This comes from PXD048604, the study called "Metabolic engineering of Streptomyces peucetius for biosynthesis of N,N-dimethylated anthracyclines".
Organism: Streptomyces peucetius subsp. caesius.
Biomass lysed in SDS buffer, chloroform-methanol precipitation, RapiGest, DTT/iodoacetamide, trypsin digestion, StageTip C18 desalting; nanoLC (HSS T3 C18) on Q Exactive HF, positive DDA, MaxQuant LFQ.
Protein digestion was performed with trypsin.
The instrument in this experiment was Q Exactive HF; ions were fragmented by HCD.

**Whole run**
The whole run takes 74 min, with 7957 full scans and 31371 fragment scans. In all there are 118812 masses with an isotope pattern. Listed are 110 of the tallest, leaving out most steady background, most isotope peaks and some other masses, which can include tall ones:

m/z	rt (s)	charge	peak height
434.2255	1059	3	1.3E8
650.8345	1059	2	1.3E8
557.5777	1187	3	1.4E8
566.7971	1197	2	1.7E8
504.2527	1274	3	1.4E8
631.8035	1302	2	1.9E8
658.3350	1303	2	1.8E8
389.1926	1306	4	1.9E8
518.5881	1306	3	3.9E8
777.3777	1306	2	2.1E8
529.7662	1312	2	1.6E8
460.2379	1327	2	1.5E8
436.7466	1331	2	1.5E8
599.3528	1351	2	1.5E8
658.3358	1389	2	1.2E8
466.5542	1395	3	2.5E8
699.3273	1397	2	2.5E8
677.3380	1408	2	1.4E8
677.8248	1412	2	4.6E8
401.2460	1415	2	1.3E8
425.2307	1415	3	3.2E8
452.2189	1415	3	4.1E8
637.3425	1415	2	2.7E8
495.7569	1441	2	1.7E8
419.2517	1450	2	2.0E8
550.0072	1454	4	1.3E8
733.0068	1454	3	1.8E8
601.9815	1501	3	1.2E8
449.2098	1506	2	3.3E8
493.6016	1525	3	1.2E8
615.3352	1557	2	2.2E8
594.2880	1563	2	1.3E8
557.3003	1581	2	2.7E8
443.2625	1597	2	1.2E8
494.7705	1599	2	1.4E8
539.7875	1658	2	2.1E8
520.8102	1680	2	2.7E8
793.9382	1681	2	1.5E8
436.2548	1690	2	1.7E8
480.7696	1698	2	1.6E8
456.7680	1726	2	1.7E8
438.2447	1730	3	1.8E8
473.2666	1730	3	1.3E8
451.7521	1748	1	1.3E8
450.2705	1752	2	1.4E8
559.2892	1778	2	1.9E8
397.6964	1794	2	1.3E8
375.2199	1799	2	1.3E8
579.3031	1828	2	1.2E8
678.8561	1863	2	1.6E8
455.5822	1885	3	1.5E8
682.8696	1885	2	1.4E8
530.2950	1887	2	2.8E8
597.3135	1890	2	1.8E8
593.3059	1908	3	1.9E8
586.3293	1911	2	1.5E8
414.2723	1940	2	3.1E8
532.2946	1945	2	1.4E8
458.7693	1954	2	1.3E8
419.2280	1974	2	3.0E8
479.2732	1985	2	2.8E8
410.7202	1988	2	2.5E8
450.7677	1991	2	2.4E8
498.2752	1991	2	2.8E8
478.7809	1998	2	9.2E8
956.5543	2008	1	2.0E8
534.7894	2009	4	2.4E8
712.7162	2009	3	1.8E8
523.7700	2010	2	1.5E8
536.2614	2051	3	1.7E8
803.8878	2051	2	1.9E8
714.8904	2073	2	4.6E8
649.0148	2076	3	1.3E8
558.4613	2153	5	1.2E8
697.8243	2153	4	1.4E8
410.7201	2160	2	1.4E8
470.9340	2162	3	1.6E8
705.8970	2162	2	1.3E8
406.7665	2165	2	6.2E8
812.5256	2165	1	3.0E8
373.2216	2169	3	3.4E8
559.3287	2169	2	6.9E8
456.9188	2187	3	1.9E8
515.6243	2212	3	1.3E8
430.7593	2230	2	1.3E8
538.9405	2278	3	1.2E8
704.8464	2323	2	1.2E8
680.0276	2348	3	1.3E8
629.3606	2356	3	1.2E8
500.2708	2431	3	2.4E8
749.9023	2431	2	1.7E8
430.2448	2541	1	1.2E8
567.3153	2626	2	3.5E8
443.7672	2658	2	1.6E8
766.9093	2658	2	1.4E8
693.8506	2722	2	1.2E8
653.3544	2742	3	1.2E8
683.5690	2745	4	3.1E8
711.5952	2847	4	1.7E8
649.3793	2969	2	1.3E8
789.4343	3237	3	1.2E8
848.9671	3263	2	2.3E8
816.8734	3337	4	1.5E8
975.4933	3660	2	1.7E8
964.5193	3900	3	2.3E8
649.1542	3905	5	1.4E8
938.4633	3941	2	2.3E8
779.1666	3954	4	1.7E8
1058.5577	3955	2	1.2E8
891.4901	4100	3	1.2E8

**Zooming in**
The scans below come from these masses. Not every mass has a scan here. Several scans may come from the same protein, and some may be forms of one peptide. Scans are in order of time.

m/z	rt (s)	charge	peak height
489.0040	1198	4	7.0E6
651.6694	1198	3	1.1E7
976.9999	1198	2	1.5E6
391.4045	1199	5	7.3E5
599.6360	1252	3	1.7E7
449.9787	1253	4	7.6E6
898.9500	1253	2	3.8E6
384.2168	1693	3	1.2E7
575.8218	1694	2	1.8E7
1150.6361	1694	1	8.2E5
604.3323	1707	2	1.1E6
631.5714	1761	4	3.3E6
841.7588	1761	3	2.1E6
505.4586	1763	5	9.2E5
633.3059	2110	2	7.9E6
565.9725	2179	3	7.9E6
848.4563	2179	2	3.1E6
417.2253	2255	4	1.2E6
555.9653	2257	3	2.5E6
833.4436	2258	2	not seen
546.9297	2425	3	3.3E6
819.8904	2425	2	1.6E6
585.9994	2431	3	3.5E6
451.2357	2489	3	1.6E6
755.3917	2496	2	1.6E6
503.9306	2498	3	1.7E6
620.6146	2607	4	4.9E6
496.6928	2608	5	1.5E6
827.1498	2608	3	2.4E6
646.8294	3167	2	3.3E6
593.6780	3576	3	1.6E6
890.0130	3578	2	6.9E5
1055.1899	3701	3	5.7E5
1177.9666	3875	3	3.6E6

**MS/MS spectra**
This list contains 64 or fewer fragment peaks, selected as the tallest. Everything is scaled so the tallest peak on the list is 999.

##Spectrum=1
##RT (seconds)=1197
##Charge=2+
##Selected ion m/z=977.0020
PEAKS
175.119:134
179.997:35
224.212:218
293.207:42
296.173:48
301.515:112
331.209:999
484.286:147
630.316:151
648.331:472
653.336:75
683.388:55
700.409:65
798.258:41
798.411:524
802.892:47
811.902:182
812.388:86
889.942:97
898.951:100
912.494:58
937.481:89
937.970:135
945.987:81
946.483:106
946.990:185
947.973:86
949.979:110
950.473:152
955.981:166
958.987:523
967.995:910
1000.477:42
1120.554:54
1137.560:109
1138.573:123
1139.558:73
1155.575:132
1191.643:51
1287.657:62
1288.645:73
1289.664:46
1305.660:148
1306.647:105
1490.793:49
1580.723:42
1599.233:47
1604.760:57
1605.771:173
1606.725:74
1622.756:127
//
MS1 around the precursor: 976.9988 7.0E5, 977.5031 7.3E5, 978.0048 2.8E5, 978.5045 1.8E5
Annotation: y1 175.119, y3 331.209, y6 648.331, y10 1155.575, y17^2+ 898.951, b4 484.286, b7 683.388, b8 798.411, b12 1305.660, b12^2+ 653.336, b15^2+ 811.902, b17^2+ 889.942, y6-H2O 630.316, y10-H2O 1137.560, y10-NH3 1138.573, y15-H2O 1580.723, b9-NH3 937.481, b12-H2O 1287.657, b12-NH3 1288.645, b15-H2O 1604.760, b15-NH3 1605.771, b15-H2O^2+ 802.892, precursor-H2O^2+ 967.995
Proposed sequence: RVVEAAGDRHVDTTDGVR (probable)
Source protein: Mannose-1-phosphate guanyltransferase (OGH68_05600, A0ABY6IHB4)

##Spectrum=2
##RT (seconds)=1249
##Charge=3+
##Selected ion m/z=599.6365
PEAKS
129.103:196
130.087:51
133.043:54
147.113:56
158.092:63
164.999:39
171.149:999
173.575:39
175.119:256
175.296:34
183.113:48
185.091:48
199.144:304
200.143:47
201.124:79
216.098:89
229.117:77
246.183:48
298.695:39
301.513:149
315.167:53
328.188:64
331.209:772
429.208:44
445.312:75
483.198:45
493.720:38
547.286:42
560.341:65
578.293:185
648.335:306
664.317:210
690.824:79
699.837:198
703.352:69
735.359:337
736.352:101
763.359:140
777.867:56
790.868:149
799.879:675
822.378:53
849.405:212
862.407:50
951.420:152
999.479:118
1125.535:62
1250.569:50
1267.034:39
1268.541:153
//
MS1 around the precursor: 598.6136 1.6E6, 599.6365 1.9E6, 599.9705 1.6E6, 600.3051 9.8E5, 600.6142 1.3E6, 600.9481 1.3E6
Compared with scan 1, this peptide measures about 156.10 Da lighter. Shared peaks include that scan's y1, y3 and y6. Shifted by that mass: scan 1's b4 to 328.188 (b3 here), y10 to 999.479 (y9 here).
Annotation: y1 175.119, y3 331.209, y5 547.286, y6 648.335, y7 763.359, y9 999.479, y10^2+ 578.293, y12^2+ 664.317, y13^2+ 699.837, y14^2+ 735.359, y15^2+ 799.879, y16^2+ 849.405, b2 199.144, b3 328.188, y1-NH3 158.092, y4-NH3 429.208, y13-H2O^2+ 690.824, y15-H2O^2+ 790.868, a2 171.149, internal VE-CO 201.124, internal VE 229.117
Proposed sequence: VVEAAGDRHVDTTDGVR (confident)
Source protein: Mannose-1-phosphate guanyltransferase (OGH68_05600, A0ABY6IHB4)

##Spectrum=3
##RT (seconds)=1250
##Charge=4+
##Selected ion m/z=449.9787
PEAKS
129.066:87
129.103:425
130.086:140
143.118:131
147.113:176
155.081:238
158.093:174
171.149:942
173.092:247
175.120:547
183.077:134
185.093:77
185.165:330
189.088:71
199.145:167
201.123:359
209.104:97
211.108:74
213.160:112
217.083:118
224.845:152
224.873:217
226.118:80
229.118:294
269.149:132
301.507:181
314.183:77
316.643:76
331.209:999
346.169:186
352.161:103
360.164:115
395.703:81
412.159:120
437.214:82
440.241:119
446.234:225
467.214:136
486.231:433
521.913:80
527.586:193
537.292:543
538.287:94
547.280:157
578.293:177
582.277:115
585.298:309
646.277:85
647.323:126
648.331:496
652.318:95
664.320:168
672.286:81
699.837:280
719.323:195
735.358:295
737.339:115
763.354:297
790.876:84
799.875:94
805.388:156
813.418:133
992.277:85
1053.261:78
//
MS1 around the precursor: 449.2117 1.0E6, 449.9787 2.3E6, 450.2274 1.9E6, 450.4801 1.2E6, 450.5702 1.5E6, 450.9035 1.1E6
The same neutral mass as scan 2, in a different charge state and at about the same time. Shared peaks include that scan's y5, y6, y7, y10^2+, y12^2+, y13^2+, y14^2+ and y15^2+.
Annotation: y1 175.120, y3 331.209, y4 446.234, y5 547.280, y6 648.331, y7 763.354, y10^2+ 578.293, y12^2+ 664.320, y13^2+ 699.837, y14^2+ 735.358, y15^2+ 799.875, b2 199.145, y1-NH3 158.093, y3-NH3 314.183, y15-H2O^2+ 790.876, a2 171.149, internal HVD 352.161
Proposed sequence: VVEAAGDRHVDTTDGVR (confident)
Source protein: Mannose-1-phosphate guanyltransferase (OGH68_05600, A0ABY6IHB4)

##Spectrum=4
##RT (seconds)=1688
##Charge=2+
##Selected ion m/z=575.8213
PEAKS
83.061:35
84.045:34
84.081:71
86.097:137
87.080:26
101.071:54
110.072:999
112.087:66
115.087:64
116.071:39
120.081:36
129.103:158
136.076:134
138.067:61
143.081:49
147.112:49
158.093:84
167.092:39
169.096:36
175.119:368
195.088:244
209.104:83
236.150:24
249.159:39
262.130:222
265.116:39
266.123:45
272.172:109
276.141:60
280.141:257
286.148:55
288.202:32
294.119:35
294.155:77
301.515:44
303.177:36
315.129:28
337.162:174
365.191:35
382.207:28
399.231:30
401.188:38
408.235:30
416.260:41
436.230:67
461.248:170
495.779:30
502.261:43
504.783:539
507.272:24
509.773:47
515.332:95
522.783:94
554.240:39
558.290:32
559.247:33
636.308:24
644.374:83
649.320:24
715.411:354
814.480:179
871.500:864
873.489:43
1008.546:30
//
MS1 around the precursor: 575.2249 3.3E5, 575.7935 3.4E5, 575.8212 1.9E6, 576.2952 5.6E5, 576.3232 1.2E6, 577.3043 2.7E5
Annotation: y1 175.119, y2 303.177, y3 416.260, y4 515.332, y5 644.374, y6 715.411, y7 814.480, y8 871.500, y9^2+ 504.783, b2 143.081, b3 280.141, b4 337.162, b5 436.230, b6 507.272, b7 636.308, y1-NH3 158.093, y2-NH3 286.148, y3-NH3 399.231, y9-H2O^2+ 495.779, b3-H2O 262.130, a2 115.087, a5 408.235, internal HG-CO 167.092, internal HG 195.088, internal AH 209.104, internal AHG 266.123, internal HGV 294.155, internal AHGV 365.191, E-H2O immonium 84.045, L/I immonium 86.097, Q immonium 101.071, H immonium 110.072, R-NH3 immonium 112.087
Proposed sequence: AAHGVAEVLQR (confident)

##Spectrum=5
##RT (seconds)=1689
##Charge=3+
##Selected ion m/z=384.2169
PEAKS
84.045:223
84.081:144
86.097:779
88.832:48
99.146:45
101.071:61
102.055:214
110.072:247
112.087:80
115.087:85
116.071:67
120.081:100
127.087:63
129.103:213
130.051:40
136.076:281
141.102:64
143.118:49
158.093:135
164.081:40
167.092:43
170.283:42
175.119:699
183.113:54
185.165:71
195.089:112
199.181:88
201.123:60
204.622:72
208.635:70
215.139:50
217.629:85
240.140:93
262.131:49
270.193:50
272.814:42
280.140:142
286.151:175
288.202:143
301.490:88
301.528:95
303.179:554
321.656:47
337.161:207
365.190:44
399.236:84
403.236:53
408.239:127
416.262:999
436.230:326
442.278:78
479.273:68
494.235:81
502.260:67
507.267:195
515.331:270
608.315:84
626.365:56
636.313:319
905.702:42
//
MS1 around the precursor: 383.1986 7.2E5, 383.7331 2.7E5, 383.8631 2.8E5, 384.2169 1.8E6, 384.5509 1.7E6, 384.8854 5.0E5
The same neutral mass as scan 4, in a different charge state and at about the same time. Shared peaks include that scan's b4, b5, b6, b7, y1, y2, y3 and y4.
Annotation: y1 175.119, y2 303.179, y3 416.262, y3^2+ 208.635, y4 515.331, b3 280.140, b4 337.161, b5 436.230, b6 507.267, b7 636.313, y1-NH3 158.093, y2-NH3 286.151, y3-NH3 399.236, y5-H2O 626.365, b3-H2O 262.131, a2 115.087, a5 408.239, a6 479.273, a7 608.315, internal HG-CO 167.092, internal HG 195.089, E-H2O immonium 84.045, L/I immonium 86.097, Q immonium 101.071, E immonium 102.055, H immonium 110.072, R-NH3 immonium 112.087
Proposed sequence: AAHGVAEVLQR (confident)

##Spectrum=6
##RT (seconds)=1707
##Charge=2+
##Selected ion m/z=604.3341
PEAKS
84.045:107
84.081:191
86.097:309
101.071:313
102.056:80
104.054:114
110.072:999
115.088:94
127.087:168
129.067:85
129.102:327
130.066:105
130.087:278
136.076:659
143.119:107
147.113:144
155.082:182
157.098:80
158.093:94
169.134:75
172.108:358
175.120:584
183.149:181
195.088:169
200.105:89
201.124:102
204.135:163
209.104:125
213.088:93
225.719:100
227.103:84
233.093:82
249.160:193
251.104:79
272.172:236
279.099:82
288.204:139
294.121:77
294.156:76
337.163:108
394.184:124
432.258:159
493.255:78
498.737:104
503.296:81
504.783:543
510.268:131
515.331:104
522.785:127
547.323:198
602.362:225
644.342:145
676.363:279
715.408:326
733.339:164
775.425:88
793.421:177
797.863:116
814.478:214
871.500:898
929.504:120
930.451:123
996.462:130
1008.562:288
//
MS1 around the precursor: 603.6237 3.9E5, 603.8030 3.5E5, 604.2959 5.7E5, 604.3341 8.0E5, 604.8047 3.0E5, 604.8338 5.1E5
Relative to scan 5, the neutral mass is about 57.02 Da heavier. Recurring here: scan 5's y1 and y4. Moved by the same mass: that scan's b3 to 337.163, b4 to 394.184, b5 to 493.255.
Annotation: y1 175.120, y4 515.331, y6 715.408, y7 814.478, y8 871.500, y9 1008.562, y9^2+ 504.783, b1 129.067, b2 200.105, b3 337.163, b4 394.184, b5 493.255, y1-NH3 158.093, a1 101.071, a2 172.108, internal GV-CO 129.102, internal GV 157.098, internal HG 195.088, internal AH 209.104, internal HGV 294.156, E-H2O immonium 84.045, L/I immonium 86.097, E immonium 102.056, H immonium 110.072
Proposed sequence: [Carbamidomethyl]-AAHGVAEVLQR (probable)

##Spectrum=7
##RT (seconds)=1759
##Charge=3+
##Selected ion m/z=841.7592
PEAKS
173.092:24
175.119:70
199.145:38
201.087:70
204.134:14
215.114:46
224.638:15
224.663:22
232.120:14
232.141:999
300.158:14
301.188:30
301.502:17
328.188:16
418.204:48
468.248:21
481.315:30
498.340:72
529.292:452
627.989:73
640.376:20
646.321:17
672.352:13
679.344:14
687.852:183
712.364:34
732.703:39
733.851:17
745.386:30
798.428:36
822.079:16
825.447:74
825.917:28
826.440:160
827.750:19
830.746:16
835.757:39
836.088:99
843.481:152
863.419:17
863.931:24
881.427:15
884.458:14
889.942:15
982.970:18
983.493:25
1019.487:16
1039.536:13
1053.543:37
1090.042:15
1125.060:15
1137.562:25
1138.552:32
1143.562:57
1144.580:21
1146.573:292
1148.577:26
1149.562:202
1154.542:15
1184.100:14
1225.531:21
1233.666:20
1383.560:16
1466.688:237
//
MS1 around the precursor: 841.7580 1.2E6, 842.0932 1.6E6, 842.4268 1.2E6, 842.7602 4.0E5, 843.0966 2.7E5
Compared with scan 2, this peptide measures about 726.37 Da heavier. Shared peaks include that scan's b2, b3 and y1.
Annotation: y1 175.119, y2 232.141, y4 418.204, y6 646.321, y7 745.386, y10^2+ 529.292, y13^2+ 687.852, b2 199.145, b3 328.188, b11 1149.562, b14 1466.688, b14^2+ 733.851, b17^2+ 889.942, b20^2+ 1053.543, b22^2+ 1146.573, y2-NH3 215.114, y8-NH3 884.458, y13-NH3^2+ 679.344, y21-NH3^2+ 1090.042, y22-NH3^2+ 1154.542, b17-NH3^2+ 881.427, b22-H2O^2+ 1137.562, precursor-H2O^3+ 835.757, precursor-NH3^3+ 836.088, internal EA-CO 173.092, internal EA 201.087, internal VEA 300.158
Proposed sequence: VVEAAGDRHVDTTDGVRVVEADGR (probable)
Source protein: Mannose-1-phosphate guanyltransferase (OGH68_05600, A0ABY6IHB4)

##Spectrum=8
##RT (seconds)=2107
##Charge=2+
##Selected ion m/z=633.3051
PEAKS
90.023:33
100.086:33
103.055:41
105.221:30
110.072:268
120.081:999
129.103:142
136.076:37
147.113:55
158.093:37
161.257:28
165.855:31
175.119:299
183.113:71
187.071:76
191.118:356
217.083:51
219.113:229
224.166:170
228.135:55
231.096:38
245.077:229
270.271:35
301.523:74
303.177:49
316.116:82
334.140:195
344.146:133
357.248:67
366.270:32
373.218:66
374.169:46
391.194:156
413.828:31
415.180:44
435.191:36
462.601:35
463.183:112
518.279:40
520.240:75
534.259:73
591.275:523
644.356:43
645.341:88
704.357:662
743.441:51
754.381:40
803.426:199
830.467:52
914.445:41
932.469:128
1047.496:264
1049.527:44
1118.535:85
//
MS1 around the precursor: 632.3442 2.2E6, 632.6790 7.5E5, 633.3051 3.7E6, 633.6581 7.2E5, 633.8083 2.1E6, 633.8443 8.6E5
Annotation: y1 175.119, y3 391.194, y4 520.240, y5 591.275, y6 704.357, y7 803.426, y8 932.469, y9 1047.496, y10 1118.535, b2 219.113, b3 334.140, b4 463.183, y1-NH3 158.093, y3-NH3 374.169, a2 191.118, a4 435.191, internal AD 187.071, internal ES 217.083, internal DE 245.077, internal ADE 316.116, internal DEV 344.146, internal ADEV 415.180, F immonium 120.081
Proposed sequence: FADEVIAESER (confident)
Source protein: Lysine--tRNA ligase (lysS, A0ABY6I9K9)

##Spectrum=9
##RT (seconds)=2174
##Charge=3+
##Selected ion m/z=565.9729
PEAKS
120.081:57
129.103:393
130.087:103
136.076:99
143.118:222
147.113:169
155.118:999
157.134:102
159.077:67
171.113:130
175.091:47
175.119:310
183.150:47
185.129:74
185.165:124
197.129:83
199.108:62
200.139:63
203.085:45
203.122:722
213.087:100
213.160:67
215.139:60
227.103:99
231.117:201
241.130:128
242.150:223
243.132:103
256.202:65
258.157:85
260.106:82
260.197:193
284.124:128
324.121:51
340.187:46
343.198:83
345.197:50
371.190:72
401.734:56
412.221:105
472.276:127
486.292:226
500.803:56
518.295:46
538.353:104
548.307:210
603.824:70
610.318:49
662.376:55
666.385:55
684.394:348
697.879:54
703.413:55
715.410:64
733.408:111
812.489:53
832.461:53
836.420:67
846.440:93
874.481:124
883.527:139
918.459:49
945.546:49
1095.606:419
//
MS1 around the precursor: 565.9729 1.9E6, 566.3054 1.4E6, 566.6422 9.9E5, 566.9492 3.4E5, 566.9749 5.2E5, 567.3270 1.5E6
Annotation: y1 147.113, y2 260.197, y4 486.292, y6 684.394, y7 812.489, y8 883.527, y10 1095.606, y10^2+ 548.307, y13^2+ 697.879, b2 231.117, y1-H2O 129.103, y1-NH3 130.087, y6-H2O 666.385, y11-H2O^2+ 603.824, a2 203.122, internal AGL 242.150, internal MAG 260.106, internal PDA 284.124, internal LEP 340.187, internal PDAK 412.221, internal PDAKPT 610.318
Proposed sequence: VMAGLEPDAKPTPELK (confident)
Source protein: Lysine--tRNA ligase (lysS, A0ABY6I9K9)

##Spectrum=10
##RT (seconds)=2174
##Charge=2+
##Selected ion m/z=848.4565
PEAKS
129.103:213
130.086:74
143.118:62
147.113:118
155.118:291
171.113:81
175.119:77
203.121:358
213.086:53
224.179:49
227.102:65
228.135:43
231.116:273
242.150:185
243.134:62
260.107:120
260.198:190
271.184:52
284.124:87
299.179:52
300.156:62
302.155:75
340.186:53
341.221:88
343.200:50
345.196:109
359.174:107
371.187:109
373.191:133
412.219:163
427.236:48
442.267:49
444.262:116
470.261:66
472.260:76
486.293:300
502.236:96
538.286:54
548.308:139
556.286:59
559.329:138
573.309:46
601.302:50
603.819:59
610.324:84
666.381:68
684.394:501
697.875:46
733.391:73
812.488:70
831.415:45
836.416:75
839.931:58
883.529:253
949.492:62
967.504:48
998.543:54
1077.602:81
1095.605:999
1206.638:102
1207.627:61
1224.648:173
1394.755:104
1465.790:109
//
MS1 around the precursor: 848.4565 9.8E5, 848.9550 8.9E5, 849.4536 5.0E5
Same neutral mass as scan 9, in a different charge state and at about the same time. Recurring here: that scan's y2, y4, y6, y7, y8, y10, y10^2+ and y13^2+.
Annotation: y1 147.113, y2 260.198, y4 486.293, y6 684.394, y7 812.488, y8 883.529, y8^2+ 442.267, y9 998.543, y10 1095.605, y10^2+ 548.308, y11 1224.648, y13 1394.755, y13^2+ 697.875, y14 1465.790, b2 231.116, b3 302.155, b4 359.174, b5 472.260, b6 601.302, y1-H2O 129.103, y1-NH3 130.086, y6-H2O 666.381, y10-H2O 1077.602, y11-H2O 1206.638, y11-NH3 1207.627, y11-H2O^2+ 603.819, a2 203.121, a5 444.262, a6 573.309, internal GL-CO 143.118, internal GL 171.113, internal PD 213.086, internal EP 227.102, internal AGL 242.150, internal LE 243.134, internal MAG 260.107, internal PDA 284.124, internal GLE 300.156, internal LEP 340.186, internal MAGL 373.191, internal PDAK 412.219, internal PTPEL 538.286, internal PDAKPT 610.324
Proposed sequence: VMAGLEPDAKPTPELK (confident)
Source protein: Lysine--tRNA ligase (lysS, A0ABY6I9K9)

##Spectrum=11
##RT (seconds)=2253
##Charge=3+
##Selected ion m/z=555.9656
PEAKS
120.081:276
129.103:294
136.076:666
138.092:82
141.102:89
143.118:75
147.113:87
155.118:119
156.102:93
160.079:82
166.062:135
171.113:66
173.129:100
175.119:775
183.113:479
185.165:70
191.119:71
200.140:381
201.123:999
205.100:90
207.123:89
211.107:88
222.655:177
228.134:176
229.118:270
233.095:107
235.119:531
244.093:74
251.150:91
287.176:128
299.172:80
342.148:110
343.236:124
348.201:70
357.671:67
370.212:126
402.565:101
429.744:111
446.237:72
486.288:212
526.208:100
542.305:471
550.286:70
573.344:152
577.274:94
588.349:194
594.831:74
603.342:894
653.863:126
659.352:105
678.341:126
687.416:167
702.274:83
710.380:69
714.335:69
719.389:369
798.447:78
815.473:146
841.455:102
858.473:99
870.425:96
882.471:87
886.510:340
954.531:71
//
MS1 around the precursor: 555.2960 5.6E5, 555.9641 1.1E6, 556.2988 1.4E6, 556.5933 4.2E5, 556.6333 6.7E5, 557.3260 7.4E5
Annotation: y1 175.119, y3^2+ 222.655, y4 573.344, y4^2+ 287.176, y7 858.473, y7^2+ 429.744, y8^2+ 486.288, y10^2+ 603.342, y11^2+ 653.863, y12^2+ 719.389, b2 229.118, y7-NH3 841.455, y8-NH3 954.531, y10-NH3^2+ 594.831, y12-H2O^2+ 710.380, b2-H2O 211.107, b3-H2O 342.148, a2 201.123, precursor-NH3^3+ 550.286, internal VA-CO 143.118, internal VA 171.113, internal MT-CO 205.100, internal PH-CO 207.123, internal MT 233.095, internal PH 235.119, internal HL 251.150, internal PHL 348.201
Proposed sequence: EVMTPHLVADEIRR (confident)
Source protein: Lysine--tRNA ligase (lysS, A0ABY6I9K9)

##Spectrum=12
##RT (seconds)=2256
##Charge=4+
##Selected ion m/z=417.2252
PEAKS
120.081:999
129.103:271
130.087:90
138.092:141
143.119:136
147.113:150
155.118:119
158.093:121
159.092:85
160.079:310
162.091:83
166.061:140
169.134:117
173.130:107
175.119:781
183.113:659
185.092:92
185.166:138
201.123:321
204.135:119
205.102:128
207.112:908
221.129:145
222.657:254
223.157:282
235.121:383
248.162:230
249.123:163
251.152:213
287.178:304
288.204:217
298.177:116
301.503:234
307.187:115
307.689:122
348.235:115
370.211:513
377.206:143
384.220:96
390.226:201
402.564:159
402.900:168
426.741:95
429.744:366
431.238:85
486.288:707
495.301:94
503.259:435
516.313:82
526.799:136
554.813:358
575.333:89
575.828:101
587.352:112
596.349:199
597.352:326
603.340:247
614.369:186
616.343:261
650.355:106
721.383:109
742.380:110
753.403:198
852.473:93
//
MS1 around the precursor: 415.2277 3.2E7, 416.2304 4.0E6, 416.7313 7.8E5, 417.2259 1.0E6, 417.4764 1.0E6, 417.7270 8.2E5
Same neutral mass as scan 11, at another charge and at about the same time. Recurring here: scan 11's y1, y3^2+, y4^2+, y7^2+, y8^2+ and y10^2+.
Annotation: y1 175.119, y3^2+ 222.657, y4^2+ 287.178, y7^2+ 429.744, y8^2+ 486.288, y9^2+ 554.813, y9^3+ 370.211, y10^2+ 603.340, y10^3+ 402.564, y1-NH3 158.093, y6-NH3 742.380, a2 201.123, y10^3+ isotope 402.900
Proposed sequence: EVMTPHLVADEIRR (confident)
Source protein: Lysine--tRNA ligase (lysS, A0ABY6I9K9)

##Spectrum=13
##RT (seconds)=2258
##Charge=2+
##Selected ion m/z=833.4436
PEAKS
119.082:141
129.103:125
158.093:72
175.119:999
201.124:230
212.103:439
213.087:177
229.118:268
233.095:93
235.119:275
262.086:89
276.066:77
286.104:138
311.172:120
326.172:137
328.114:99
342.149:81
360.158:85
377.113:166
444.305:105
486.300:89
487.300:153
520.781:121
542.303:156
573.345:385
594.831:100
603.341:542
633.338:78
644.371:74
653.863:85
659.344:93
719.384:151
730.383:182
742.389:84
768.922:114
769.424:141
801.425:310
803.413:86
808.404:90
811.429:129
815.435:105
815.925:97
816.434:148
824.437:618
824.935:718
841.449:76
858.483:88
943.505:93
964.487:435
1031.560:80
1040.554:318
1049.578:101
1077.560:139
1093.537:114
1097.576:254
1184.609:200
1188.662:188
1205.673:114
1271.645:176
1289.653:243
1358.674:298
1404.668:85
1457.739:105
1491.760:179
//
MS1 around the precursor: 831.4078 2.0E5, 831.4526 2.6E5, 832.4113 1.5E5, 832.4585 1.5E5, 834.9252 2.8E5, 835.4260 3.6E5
The same neutral mass as scan 11, at another charge and at about the same time. Recurring here: scan 11's b2, y1, y4, y7, y10^2+, y11^2+ and y12^2+.
Annotation: y1 175.119, y3 444.305, y4 573.345, y7 858.483, y10 1205.673, y10^2+ 603.341, y11^2+ 653.863, y12^2+ 719.384, y13^2+ 768.922, b2 229.118, b3 360.158, b7 808.404, b10 1093.537, b13 1491.760, y1-NH3 158.093, y6-NH3 742.389, y7-NH3 841.449, y10-NH3 1188.662, y10-NH3^2+ 594.831, b3-H2O 342.149, a2 201.124, precursor-H2O^2+ 824.437, precursor-NH3^2+ 824.935, internal MT 233.095, internal PH 235.119, internal PHLVAD 633.338, y13^2+ isotope 769.424
Proposed sequence: EVMTPHLVADEIRR (confident)
Source protein: Lysine--tRNA ligase (lysS, A0ABY6I9K9)

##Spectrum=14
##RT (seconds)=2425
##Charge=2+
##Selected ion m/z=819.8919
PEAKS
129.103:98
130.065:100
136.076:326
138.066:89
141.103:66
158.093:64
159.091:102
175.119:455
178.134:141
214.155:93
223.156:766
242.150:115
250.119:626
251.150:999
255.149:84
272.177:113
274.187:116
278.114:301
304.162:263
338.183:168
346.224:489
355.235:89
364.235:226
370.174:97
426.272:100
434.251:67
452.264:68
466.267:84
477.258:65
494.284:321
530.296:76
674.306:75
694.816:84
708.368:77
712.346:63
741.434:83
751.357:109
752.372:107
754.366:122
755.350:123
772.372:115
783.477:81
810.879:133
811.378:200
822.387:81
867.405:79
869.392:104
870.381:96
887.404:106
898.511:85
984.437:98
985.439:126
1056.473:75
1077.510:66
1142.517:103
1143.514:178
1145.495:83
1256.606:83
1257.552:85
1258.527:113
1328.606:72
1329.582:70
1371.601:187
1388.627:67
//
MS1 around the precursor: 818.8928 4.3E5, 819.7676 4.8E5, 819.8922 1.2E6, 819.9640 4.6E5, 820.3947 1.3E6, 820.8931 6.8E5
Annotation: y1 175.119, y2 338.183, y3 494.284, y5 772.372, y6 887.404, y10 1388.627, y10^2+ 694.816, y11^2+ 751.357, b2 251.150, b3 364.235, b6 752.372, b7 867.405, b9 1145.495, y1-NH3 158.093, y3-NH3 477.258, y5-H2O 754.366, y5-NH3 755.350, y6-H2O 869.392, y6-NH3 870.381, y9-NH3 1258.527, y10-NH3 1371.601, b3-H2O 346.224, a2 223.156, precursor-H2O^2+ 810.879, precursor-NH3^2+ 811.378, Y immonium 136.076, W immonium 159.091
Proposed sequence: HLISWDDYDRYR (confident)
Source protein: Lysine--tRNA ligase (lysS, A0ABY6I9K9)

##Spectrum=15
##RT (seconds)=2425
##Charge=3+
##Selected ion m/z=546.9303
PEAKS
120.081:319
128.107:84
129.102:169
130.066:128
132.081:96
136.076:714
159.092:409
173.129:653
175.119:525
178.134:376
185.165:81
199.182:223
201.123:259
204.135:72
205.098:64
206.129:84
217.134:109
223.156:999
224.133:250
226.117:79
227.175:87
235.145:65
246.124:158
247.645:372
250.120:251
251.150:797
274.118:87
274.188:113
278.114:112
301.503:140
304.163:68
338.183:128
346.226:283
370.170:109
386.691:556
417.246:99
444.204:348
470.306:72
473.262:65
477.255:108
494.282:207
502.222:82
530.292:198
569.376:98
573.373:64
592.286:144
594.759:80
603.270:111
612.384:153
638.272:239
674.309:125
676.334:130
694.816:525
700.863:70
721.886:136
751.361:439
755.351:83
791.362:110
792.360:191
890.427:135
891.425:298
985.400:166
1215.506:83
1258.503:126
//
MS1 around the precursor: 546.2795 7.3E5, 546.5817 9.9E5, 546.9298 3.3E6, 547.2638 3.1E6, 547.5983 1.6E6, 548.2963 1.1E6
The same neutral mass as scan 14, in a different charge state and at about the same time. Recurring here: scan 14's b2, y1, y2, y3, y10^2+ and y11^2+.
Annotation: y1 175.119, y2 338.183, y3 494.282, y3^2+ 247.645, y5^2+ 386.691, y6^2+ 444.204, y8^2+ 594.759, y9^2+ 638.272, y10^2+ 694.816, y11^2+ 751.361, b2 251.150, y3-NH3 477.255, y4-NH3 592.286, y5-NH3 755.351, y7-NH3 985.400, y9-NH3 1258.503, b3-H2O 346.226, b4-H2O^2+ 217.134, a2 223.156, internal IS-CO 173.129, internal LI-CO 199.182, internal IS 201.123, internal LI 227.175, internal SW-CO 246.124, internal SW 274.118, Y immonium 136.076, W immonium 159.092
Proposed sequence: HLISWDDYDRYR (confident)
Source protein: Lysine--tRNA ligase (lysS, A0ABY6I9K9)

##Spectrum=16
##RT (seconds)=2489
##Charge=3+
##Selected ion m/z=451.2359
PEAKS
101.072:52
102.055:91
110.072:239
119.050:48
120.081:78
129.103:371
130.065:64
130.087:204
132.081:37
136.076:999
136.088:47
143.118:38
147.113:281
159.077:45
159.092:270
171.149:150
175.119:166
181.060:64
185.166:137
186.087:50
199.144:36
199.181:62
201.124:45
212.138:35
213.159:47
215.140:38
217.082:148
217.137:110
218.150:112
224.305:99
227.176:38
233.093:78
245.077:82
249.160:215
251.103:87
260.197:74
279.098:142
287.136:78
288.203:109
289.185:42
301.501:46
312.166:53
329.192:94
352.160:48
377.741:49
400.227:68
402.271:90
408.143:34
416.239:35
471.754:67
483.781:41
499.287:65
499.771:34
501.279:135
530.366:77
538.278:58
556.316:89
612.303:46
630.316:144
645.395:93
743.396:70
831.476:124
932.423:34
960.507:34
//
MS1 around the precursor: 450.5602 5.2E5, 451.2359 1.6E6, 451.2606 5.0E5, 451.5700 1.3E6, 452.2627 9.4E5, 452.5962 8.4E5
Annotation: y1 147.113, y2 218.150, y3 289.185, y4 402.271, y5 530.366, y6 645.395, y7 831.476, y7^2+ 416.239, y8 960.507, y9^2+ 538.278, y1-H2O 129.103, y1-NH3 130.087, y2-NH3 201.124, y8-H2O^2+ 471.754, b7-H2O 932.423, a2 249.160, internal DE-CO 217.082, internal DE 245.077, internal YD-CO 251.103, internal YD 279.098, internal YDE 408.143, E immonium 102.055, Y immonium 136.076, W immonium 159.092
Proposed sequence: LYDEWDKLAAK (confident)
Source protein: Lysine--tRNA ligase (lysS, A0ABY6I9K9)

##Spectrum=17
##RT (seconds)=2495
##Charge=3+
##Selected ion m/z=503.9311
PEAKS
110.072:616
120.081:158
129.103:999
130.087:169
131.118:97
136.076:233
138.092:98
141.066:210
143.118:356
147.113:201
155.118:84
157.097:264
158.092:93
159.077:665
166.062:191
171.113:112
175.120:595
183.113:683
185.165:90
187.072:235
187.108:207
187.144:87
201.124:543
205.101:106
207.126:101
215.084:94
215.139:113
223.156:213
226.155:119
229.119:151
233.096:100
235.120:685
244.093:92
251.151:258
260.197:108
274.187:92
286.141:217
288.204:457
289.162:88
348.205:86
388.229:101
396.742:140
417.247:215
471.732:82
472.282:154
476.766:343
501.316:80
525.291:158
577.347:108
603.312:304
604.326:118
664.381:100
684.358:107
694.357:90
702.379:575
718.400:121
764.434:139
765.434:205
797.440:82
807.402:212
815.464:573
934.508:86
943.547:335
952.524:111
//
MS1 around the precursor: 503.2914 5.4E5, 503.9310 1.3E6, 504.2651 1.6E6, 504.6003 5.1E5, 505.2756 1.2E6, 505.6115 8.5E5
Against scan 12, this peptide measures about 156.10 Da lighter. The peaks in common include scan 12's y1. Shifted by that mass, divided by the ion's charge: that scan's y9^2+ to 476.766 (y8^2+ here), y10^2+ to 525.291 (y9^2+ here).
Annotation: y1 175.120, y2 288.204, y3 417.247, y5 603.312, y6 702.379, y7 815.464, y8 952.524, y8^2+ 476.766, y9^2+ 525.291, b2 229.119, y1-NH3 158.092, y8-H2O 934.508, a2 201.124, internal VAD 286.141, internal PHL 348.205, H immonium 110.072
Proposed sequence: EVMTPHLVADEIR (confident)
Source protein: Lysine--tRNA ligase (lysS, A0ABY6I9K9)

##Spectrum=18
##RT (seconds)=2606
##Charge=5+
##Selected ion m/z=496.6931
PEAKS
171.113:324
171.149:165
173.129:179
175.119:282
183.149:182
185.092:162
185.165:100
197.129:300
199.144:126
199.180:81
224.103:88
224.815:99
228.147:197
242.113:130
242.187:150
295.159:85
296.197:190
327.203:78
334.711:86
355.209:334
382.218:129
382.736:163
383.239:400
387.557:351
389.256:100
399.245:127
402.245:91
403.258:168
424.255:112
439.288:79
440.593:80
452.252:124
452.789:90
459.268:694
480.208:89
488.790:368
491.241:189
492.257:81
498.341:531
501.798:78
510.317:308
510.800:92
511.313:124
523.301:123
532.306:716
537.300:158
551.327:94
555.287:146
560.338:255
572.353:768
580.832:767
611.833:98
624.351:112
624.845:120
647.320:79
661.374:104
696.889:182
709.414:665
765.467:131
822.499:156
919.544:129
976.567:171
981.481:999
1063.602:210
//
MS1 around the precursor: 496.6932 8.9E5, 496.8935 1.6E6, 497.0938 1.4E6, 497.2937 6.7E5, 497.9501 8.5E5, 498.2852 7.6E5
Annotation: y1 175.119, y3 402.245, y4 459.268, y5 572.353, y6 709.414, y6^2+ 355.209, y7 822.499, y8 919.544, y9 976.567, y9^2+ 488.790, y10 1063.602, y10^2+ 532.306, y11^2+ 580.832, y11^3+ 387.557, y12^2+ 624.351, b2 228.147, b4 382.218, b5 510.317, b8^2+ 403.258, b9^2+ 452.789, b12^2+ 560.338, b14^3+ 440.593, y10-H2O^2+ 523.301, b12-H2O^2+ 551.327, internal VA 171.113, internal VV-CO 171.149, internal SP 185.092, internal PV 197.129, internal VV 199.144, internal PSG-H2O 224.103, internal PSG 242.113, internal PVV 296.197, internal PSGPI 452.252
Proposed sequence: RAPGKPVVVASGLSPSGPIHLGNLR (confident)
Source protein: Lysine--tRNA ligase (lysS, A0ABY6I9K9)

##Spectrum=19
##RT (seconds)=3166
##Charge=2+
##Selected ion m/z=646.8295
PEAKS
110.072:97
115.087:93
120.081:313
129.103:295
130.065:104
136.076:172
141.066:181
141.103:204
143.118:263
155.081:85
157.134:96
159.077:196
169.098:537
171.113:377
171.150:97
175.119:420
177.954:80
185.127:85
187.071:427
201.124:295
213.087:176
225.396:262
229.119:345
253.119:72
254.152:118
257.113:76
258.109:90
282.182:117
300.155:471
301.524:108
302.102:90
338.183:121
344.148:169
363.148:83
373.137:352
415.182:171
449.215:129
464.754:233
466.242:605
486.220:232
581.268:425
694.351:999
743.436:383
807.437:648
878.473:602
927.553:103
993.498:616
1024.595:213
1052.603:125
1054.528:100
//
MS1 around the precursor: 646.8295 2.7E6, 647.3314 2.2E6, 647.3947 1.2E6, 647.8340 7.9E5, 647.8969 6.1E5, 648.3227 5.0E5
Annotation: y1 175.119, y2 338.183, y3 466.242, y4 581.268, y5 694.351, y6 807.437, y7 878.473, y8 993.498, b2 187.071, b3 300.155, b4 415.182, b5 486.220, y3-NH3 449.215, a2 159.077, internal AI-CO 157.134, internal AI 185.127, internal DI-CO 201.124, internal DI 229.119, internal DID 344.148, Y immonium 136.076
Proposed sequence: ADIDAILDQYR (confident)
Source protein: Lysine--tRNA ligase (lysS, A0ABY6I9K9)

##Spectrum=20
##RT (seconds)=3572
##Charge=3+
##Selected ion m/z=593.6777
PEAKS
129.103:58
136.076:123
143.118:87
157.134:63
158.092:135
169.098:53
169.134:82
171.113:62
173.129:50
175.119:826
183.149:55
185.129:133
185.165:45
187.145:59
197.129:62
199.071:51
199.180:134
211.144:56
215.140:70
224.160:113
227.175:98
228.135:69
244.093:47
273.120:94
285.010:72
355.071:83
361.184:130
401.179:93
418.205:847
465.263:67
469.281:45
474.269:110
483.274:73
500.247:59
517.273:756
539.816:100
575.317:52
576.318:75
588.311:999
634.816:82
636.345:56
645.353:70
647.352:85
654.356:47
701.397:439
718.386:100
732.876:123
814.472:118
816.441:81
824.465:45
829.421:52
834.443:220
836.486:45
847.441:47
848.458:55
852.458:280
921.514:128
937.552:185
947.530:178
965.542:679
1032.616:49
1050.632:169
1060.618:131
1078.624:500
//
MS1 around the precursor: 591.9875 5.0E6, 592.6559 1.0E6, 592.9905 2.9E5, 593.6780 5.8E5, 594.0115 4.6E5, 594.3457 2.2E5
Annotation: y1 175.119, y3 361.184, y4 418.205, y5 517.273, y6 588.311, y7 701.397, y8 814.472, b6 654.356, b8 852.458, b9 965.542, b9^2+ 483.274, b10 1078.624, b10^2+ 539.816, y1-NH3 158.092, y2-NH3 273.120, y4-NH3 401.179, y5-NH3 500.247, b6-H2O 636.345, b8-H2O 834.443, b9-H2O 947.530, b9-H2O^2+ 474.269, b10-H2O 1060.618, a8 824.465, a9 937.552, a10 1050.632, internal AV-CO 143.118, internal LA-CO 157.134, internal AV 171.113, internal LP-CO 183.149, internal LA 185.129, internal TL-CO 187.145, internal TL-H2O 197.129, internal LL-CO 199.180, internal LP 211.144, internal TL 215.140, internal LL 227.175, internal AVG 228.135, internal GAD 244.093
Proposed sequence: ETGPRLPTLLLAVGADR (confident)
Source protein: Lysine--tRNA ligase (lysS, A0ABY6I9K9)

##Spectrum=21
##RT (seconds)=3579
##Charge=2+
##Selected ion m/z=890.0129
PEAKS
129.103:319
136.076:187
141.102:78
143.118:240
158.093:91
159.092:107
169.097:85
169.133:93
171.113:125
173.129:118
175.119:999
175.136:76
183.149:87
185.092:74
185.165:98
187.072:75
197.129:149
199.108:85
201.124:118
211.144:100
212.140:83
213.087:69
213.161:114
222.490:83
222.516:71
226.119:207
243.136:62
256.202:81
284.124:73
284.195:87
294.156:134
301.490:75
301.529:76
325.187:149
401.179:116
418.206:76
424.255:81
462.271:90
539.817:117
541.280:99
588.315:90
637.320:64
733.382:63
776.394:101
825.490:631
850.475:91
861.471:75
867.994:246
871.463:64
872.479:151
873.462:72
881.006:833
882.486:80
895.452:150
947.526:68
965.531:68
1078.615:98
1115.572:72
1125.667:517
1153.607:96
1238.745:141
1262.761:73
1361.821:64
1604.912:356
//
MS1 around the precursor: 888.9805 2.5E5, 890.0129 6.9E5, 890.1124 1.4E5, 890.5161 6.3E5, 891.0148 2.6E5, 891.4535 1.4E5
Same neutral mass as scan 20, in a different charge state and at about the same time. Recurring here: that scan's b9, b10, b10^2+, y1, y4 and y6.
Annotation: y1 175.119, y4 418.206, y6 588.315, y11 1125.667, y12 1238.745, y16^2+ 825.490, b5 541.280, b9 965.531, b10 1078.615, b10^2+ 539.817, b12 1262.761, b13 1361.821, b16 1604.912, y1-NH3 158.093, y4-NH3 401.179, b2-H2O 213.087, b6-NH3 637.320, b9-H2O 947.526, precursor-H2O^2+ 881.006, internal AV-CO 143.118, internal AV 171.113, internal LP-CO 183.149, internal AD 187.072, internal PT 199.108, internal LP 211.144, internal LAV 284.195
Proposed sequence: ETGPRLPTLLLAVGADR (confident)
Source protein: Lysine--tRNA ligase (lysS, A0ABY6I9K9)

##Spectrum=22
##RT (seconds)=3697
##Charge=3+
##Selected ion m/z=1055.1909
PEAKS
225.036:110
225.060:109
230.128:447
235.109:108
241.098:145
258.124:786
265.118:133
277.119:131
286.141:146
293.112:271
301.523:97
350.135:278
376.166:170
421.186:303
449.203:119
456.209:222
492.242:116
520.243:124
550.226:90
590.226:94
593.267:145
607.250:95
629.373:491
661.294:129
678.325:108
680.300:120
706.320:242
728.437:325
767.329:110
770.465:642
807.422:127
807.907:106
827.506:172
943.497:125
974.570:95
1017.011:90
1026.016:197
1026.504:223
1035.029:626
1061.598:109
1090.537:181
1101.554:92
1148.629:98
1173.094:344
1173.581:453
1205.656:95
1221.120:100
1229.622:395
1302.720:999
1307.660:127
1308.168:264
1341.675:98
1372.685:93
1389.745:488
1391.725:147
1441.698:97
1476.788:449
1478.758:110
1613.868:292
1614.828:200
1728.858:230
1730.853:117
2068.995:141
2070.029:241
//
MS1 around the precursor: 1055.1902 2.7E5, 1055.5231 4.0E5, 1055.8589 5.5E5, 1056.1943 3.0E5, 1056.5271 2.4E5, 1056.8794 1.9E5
Annotation: y6 629.373, y7 728.437, y8 827.506, y9 974.570, y10 1061.598, y11 1148.629, y12 1205.656, y13 1302.720, y14 1389.745, y15 1476.788, y16 1613.868, y16^2+ 807.422, y17 1728.858, y21^2+ 1035.029, y23^2+ 1173.094, y24^2+ 1229.622, y26^2+ 1307.660, b2 258.124, b3 421.186, b4 550.226, b5 607.250, b6 706.320, y21-H2O^2+ 1026.016, y21-NH3^2+ 1026.504, y22-H2O^2+ 1090.537, y24-NH3^2+ 1221.120, a2 230.128, a6 678.325, internal AY 235.109, internal YE-CO 265.118, internal FE 277.119, internal EGV 286.141, internal YE 293.112, internal YEG 350.135, internal YEGV 449.203, internal PSGVD 456.209, internal PSGVDH 593.267, y26^2+ isotope 1308.168
Proposed sequence: WAYEGVIFEPSGVDHSSPGSSFVVGGQIVR (confident)
Source protein: Lysine--tRNA ligase (lysS, A0ABY6I9K9)

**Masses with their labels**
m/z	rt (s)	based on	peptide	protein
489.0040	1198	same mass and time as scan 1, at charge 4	RVVEAAGDRHVDTTDGVR	Mannose-1-phosphate guanyltransferase (A0ABY6IHB4)
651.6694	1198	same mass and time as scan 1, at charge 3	RVVEAAGDRHVDTTDGVR	Mannose-1-phosphate guanyltransferase (A0ABY6IHB4)
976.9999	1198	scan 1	RVVEAAGDRHVDTTDGVR	Mannose-1-phosphate guanyltransferase (A0ABY6IHB4)
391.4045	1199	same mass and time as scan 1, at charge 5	RVVEAAGDRHVDTTDGVR	Mannose-1-phosphate guanyltransferase (A0ABY6IHB4)
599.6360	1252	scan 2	VVEAAGDRHVDTTDGVR	Mannose-1-phosphate guanyltransferase (A0ABY6IHB4)
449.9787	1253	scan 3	VVEAAGDRHVDTTDGVR	Mannose-1-phosphate guanyltransferase (A0ABY6IHB4)
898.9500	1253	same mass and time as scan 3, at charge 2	VVEAAGDRHVDTTDGVR	Mannose-1-phosphate guanyltransferase (A0ABY6IHB4)
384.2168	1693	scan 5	AAHGVAEVLQR	-
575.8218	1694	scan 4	AAHGVAEVLQR	-
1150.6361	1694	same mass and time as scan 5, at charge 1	AAHGVAEVLQR	-
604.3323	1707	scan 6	[Carbamidomethyl]-AAHGVAEVLQR	-
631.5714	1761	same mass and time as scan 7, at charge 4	VVEAAGDRHVDTTDGVRVVEADGR	Mannose-1-phosphate guanyltransferase (A0ABY6IHB4)
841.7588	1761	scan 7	VVEAAGDRHVDTTDGVRVVEADGR	Mannose-1-phosphate guanyltransferase (A0ABY6IHB4)
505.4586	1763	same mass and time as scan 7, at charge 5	VVEAAGDRHVDTTDGVRVVEADGR	Mannose-1-phosphate guanyltransferase (A0ABY6IHB4)
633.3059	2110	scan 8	FADEVIAESER	lysS
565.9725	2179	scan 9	VMAGLEPDAKPTPELK	lysS
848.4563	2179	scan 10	VMAGLEPDAKPTPELK	lysS
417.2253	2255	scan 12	EVMTPHLVADEIRR	lysS
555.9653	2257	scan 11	EVMTPHLVADEIRR	lysS
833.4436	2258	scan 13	EVMTPHLVADEIRR	lysS
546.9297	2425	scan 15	HLISWDDYDRYR	lysS
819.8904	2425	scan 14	HLISWDDYDRYR	lysS
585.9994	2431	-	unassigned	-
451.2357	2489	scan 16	LYDEWDKLAAK	lysS
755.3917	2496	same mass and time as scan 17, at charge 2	EVMTPHLVADEIR	lysS
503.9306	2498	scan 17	EVMTPHLVADEIR	lysS
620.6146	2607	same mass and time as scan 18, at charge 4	RAPGKPVVVASGLSPSGPIHLGNLR	lysS
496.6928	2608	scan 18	RAPGKPVVVASGLSPSGPIHLGNLR	lysS
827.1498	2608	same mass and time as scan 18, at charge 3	RAPGKPVVVASGLSPSGPIHLGNLR	lysS
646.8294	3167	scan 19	ADIDAILDQYR	lysS
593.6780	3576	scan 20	ETGPRLPTLLLAVGADR	lysS
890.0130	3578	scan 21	ETGPRLPTLLLAVGADR	lysS
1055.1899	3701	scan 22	WAYEGVIFEPSGVDHSSPGSSFVVGGQIVR	lysS
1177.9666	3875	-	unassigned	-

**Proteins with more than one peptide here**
- Scans 1, 2, 3 and 7: 3 peptides of Mannose-1-phosphate guanyltransferase (OGH68_05600, A0ABY6IHB4). These scans cover residues 504-528 of its 569 residues.
- Scans 8, 9, 10, 11, 12, 13, 14, 15, 16, 17, 18, 19, 20, 21 and 22: 10 peptides of Lysine--tRNA ligase (lysS, A0ABY6I9K9). These scans cover residues 17-66, 73-84, 164-174, 273-302, 372-382, 521-536 and 554-570 of its 577 residues.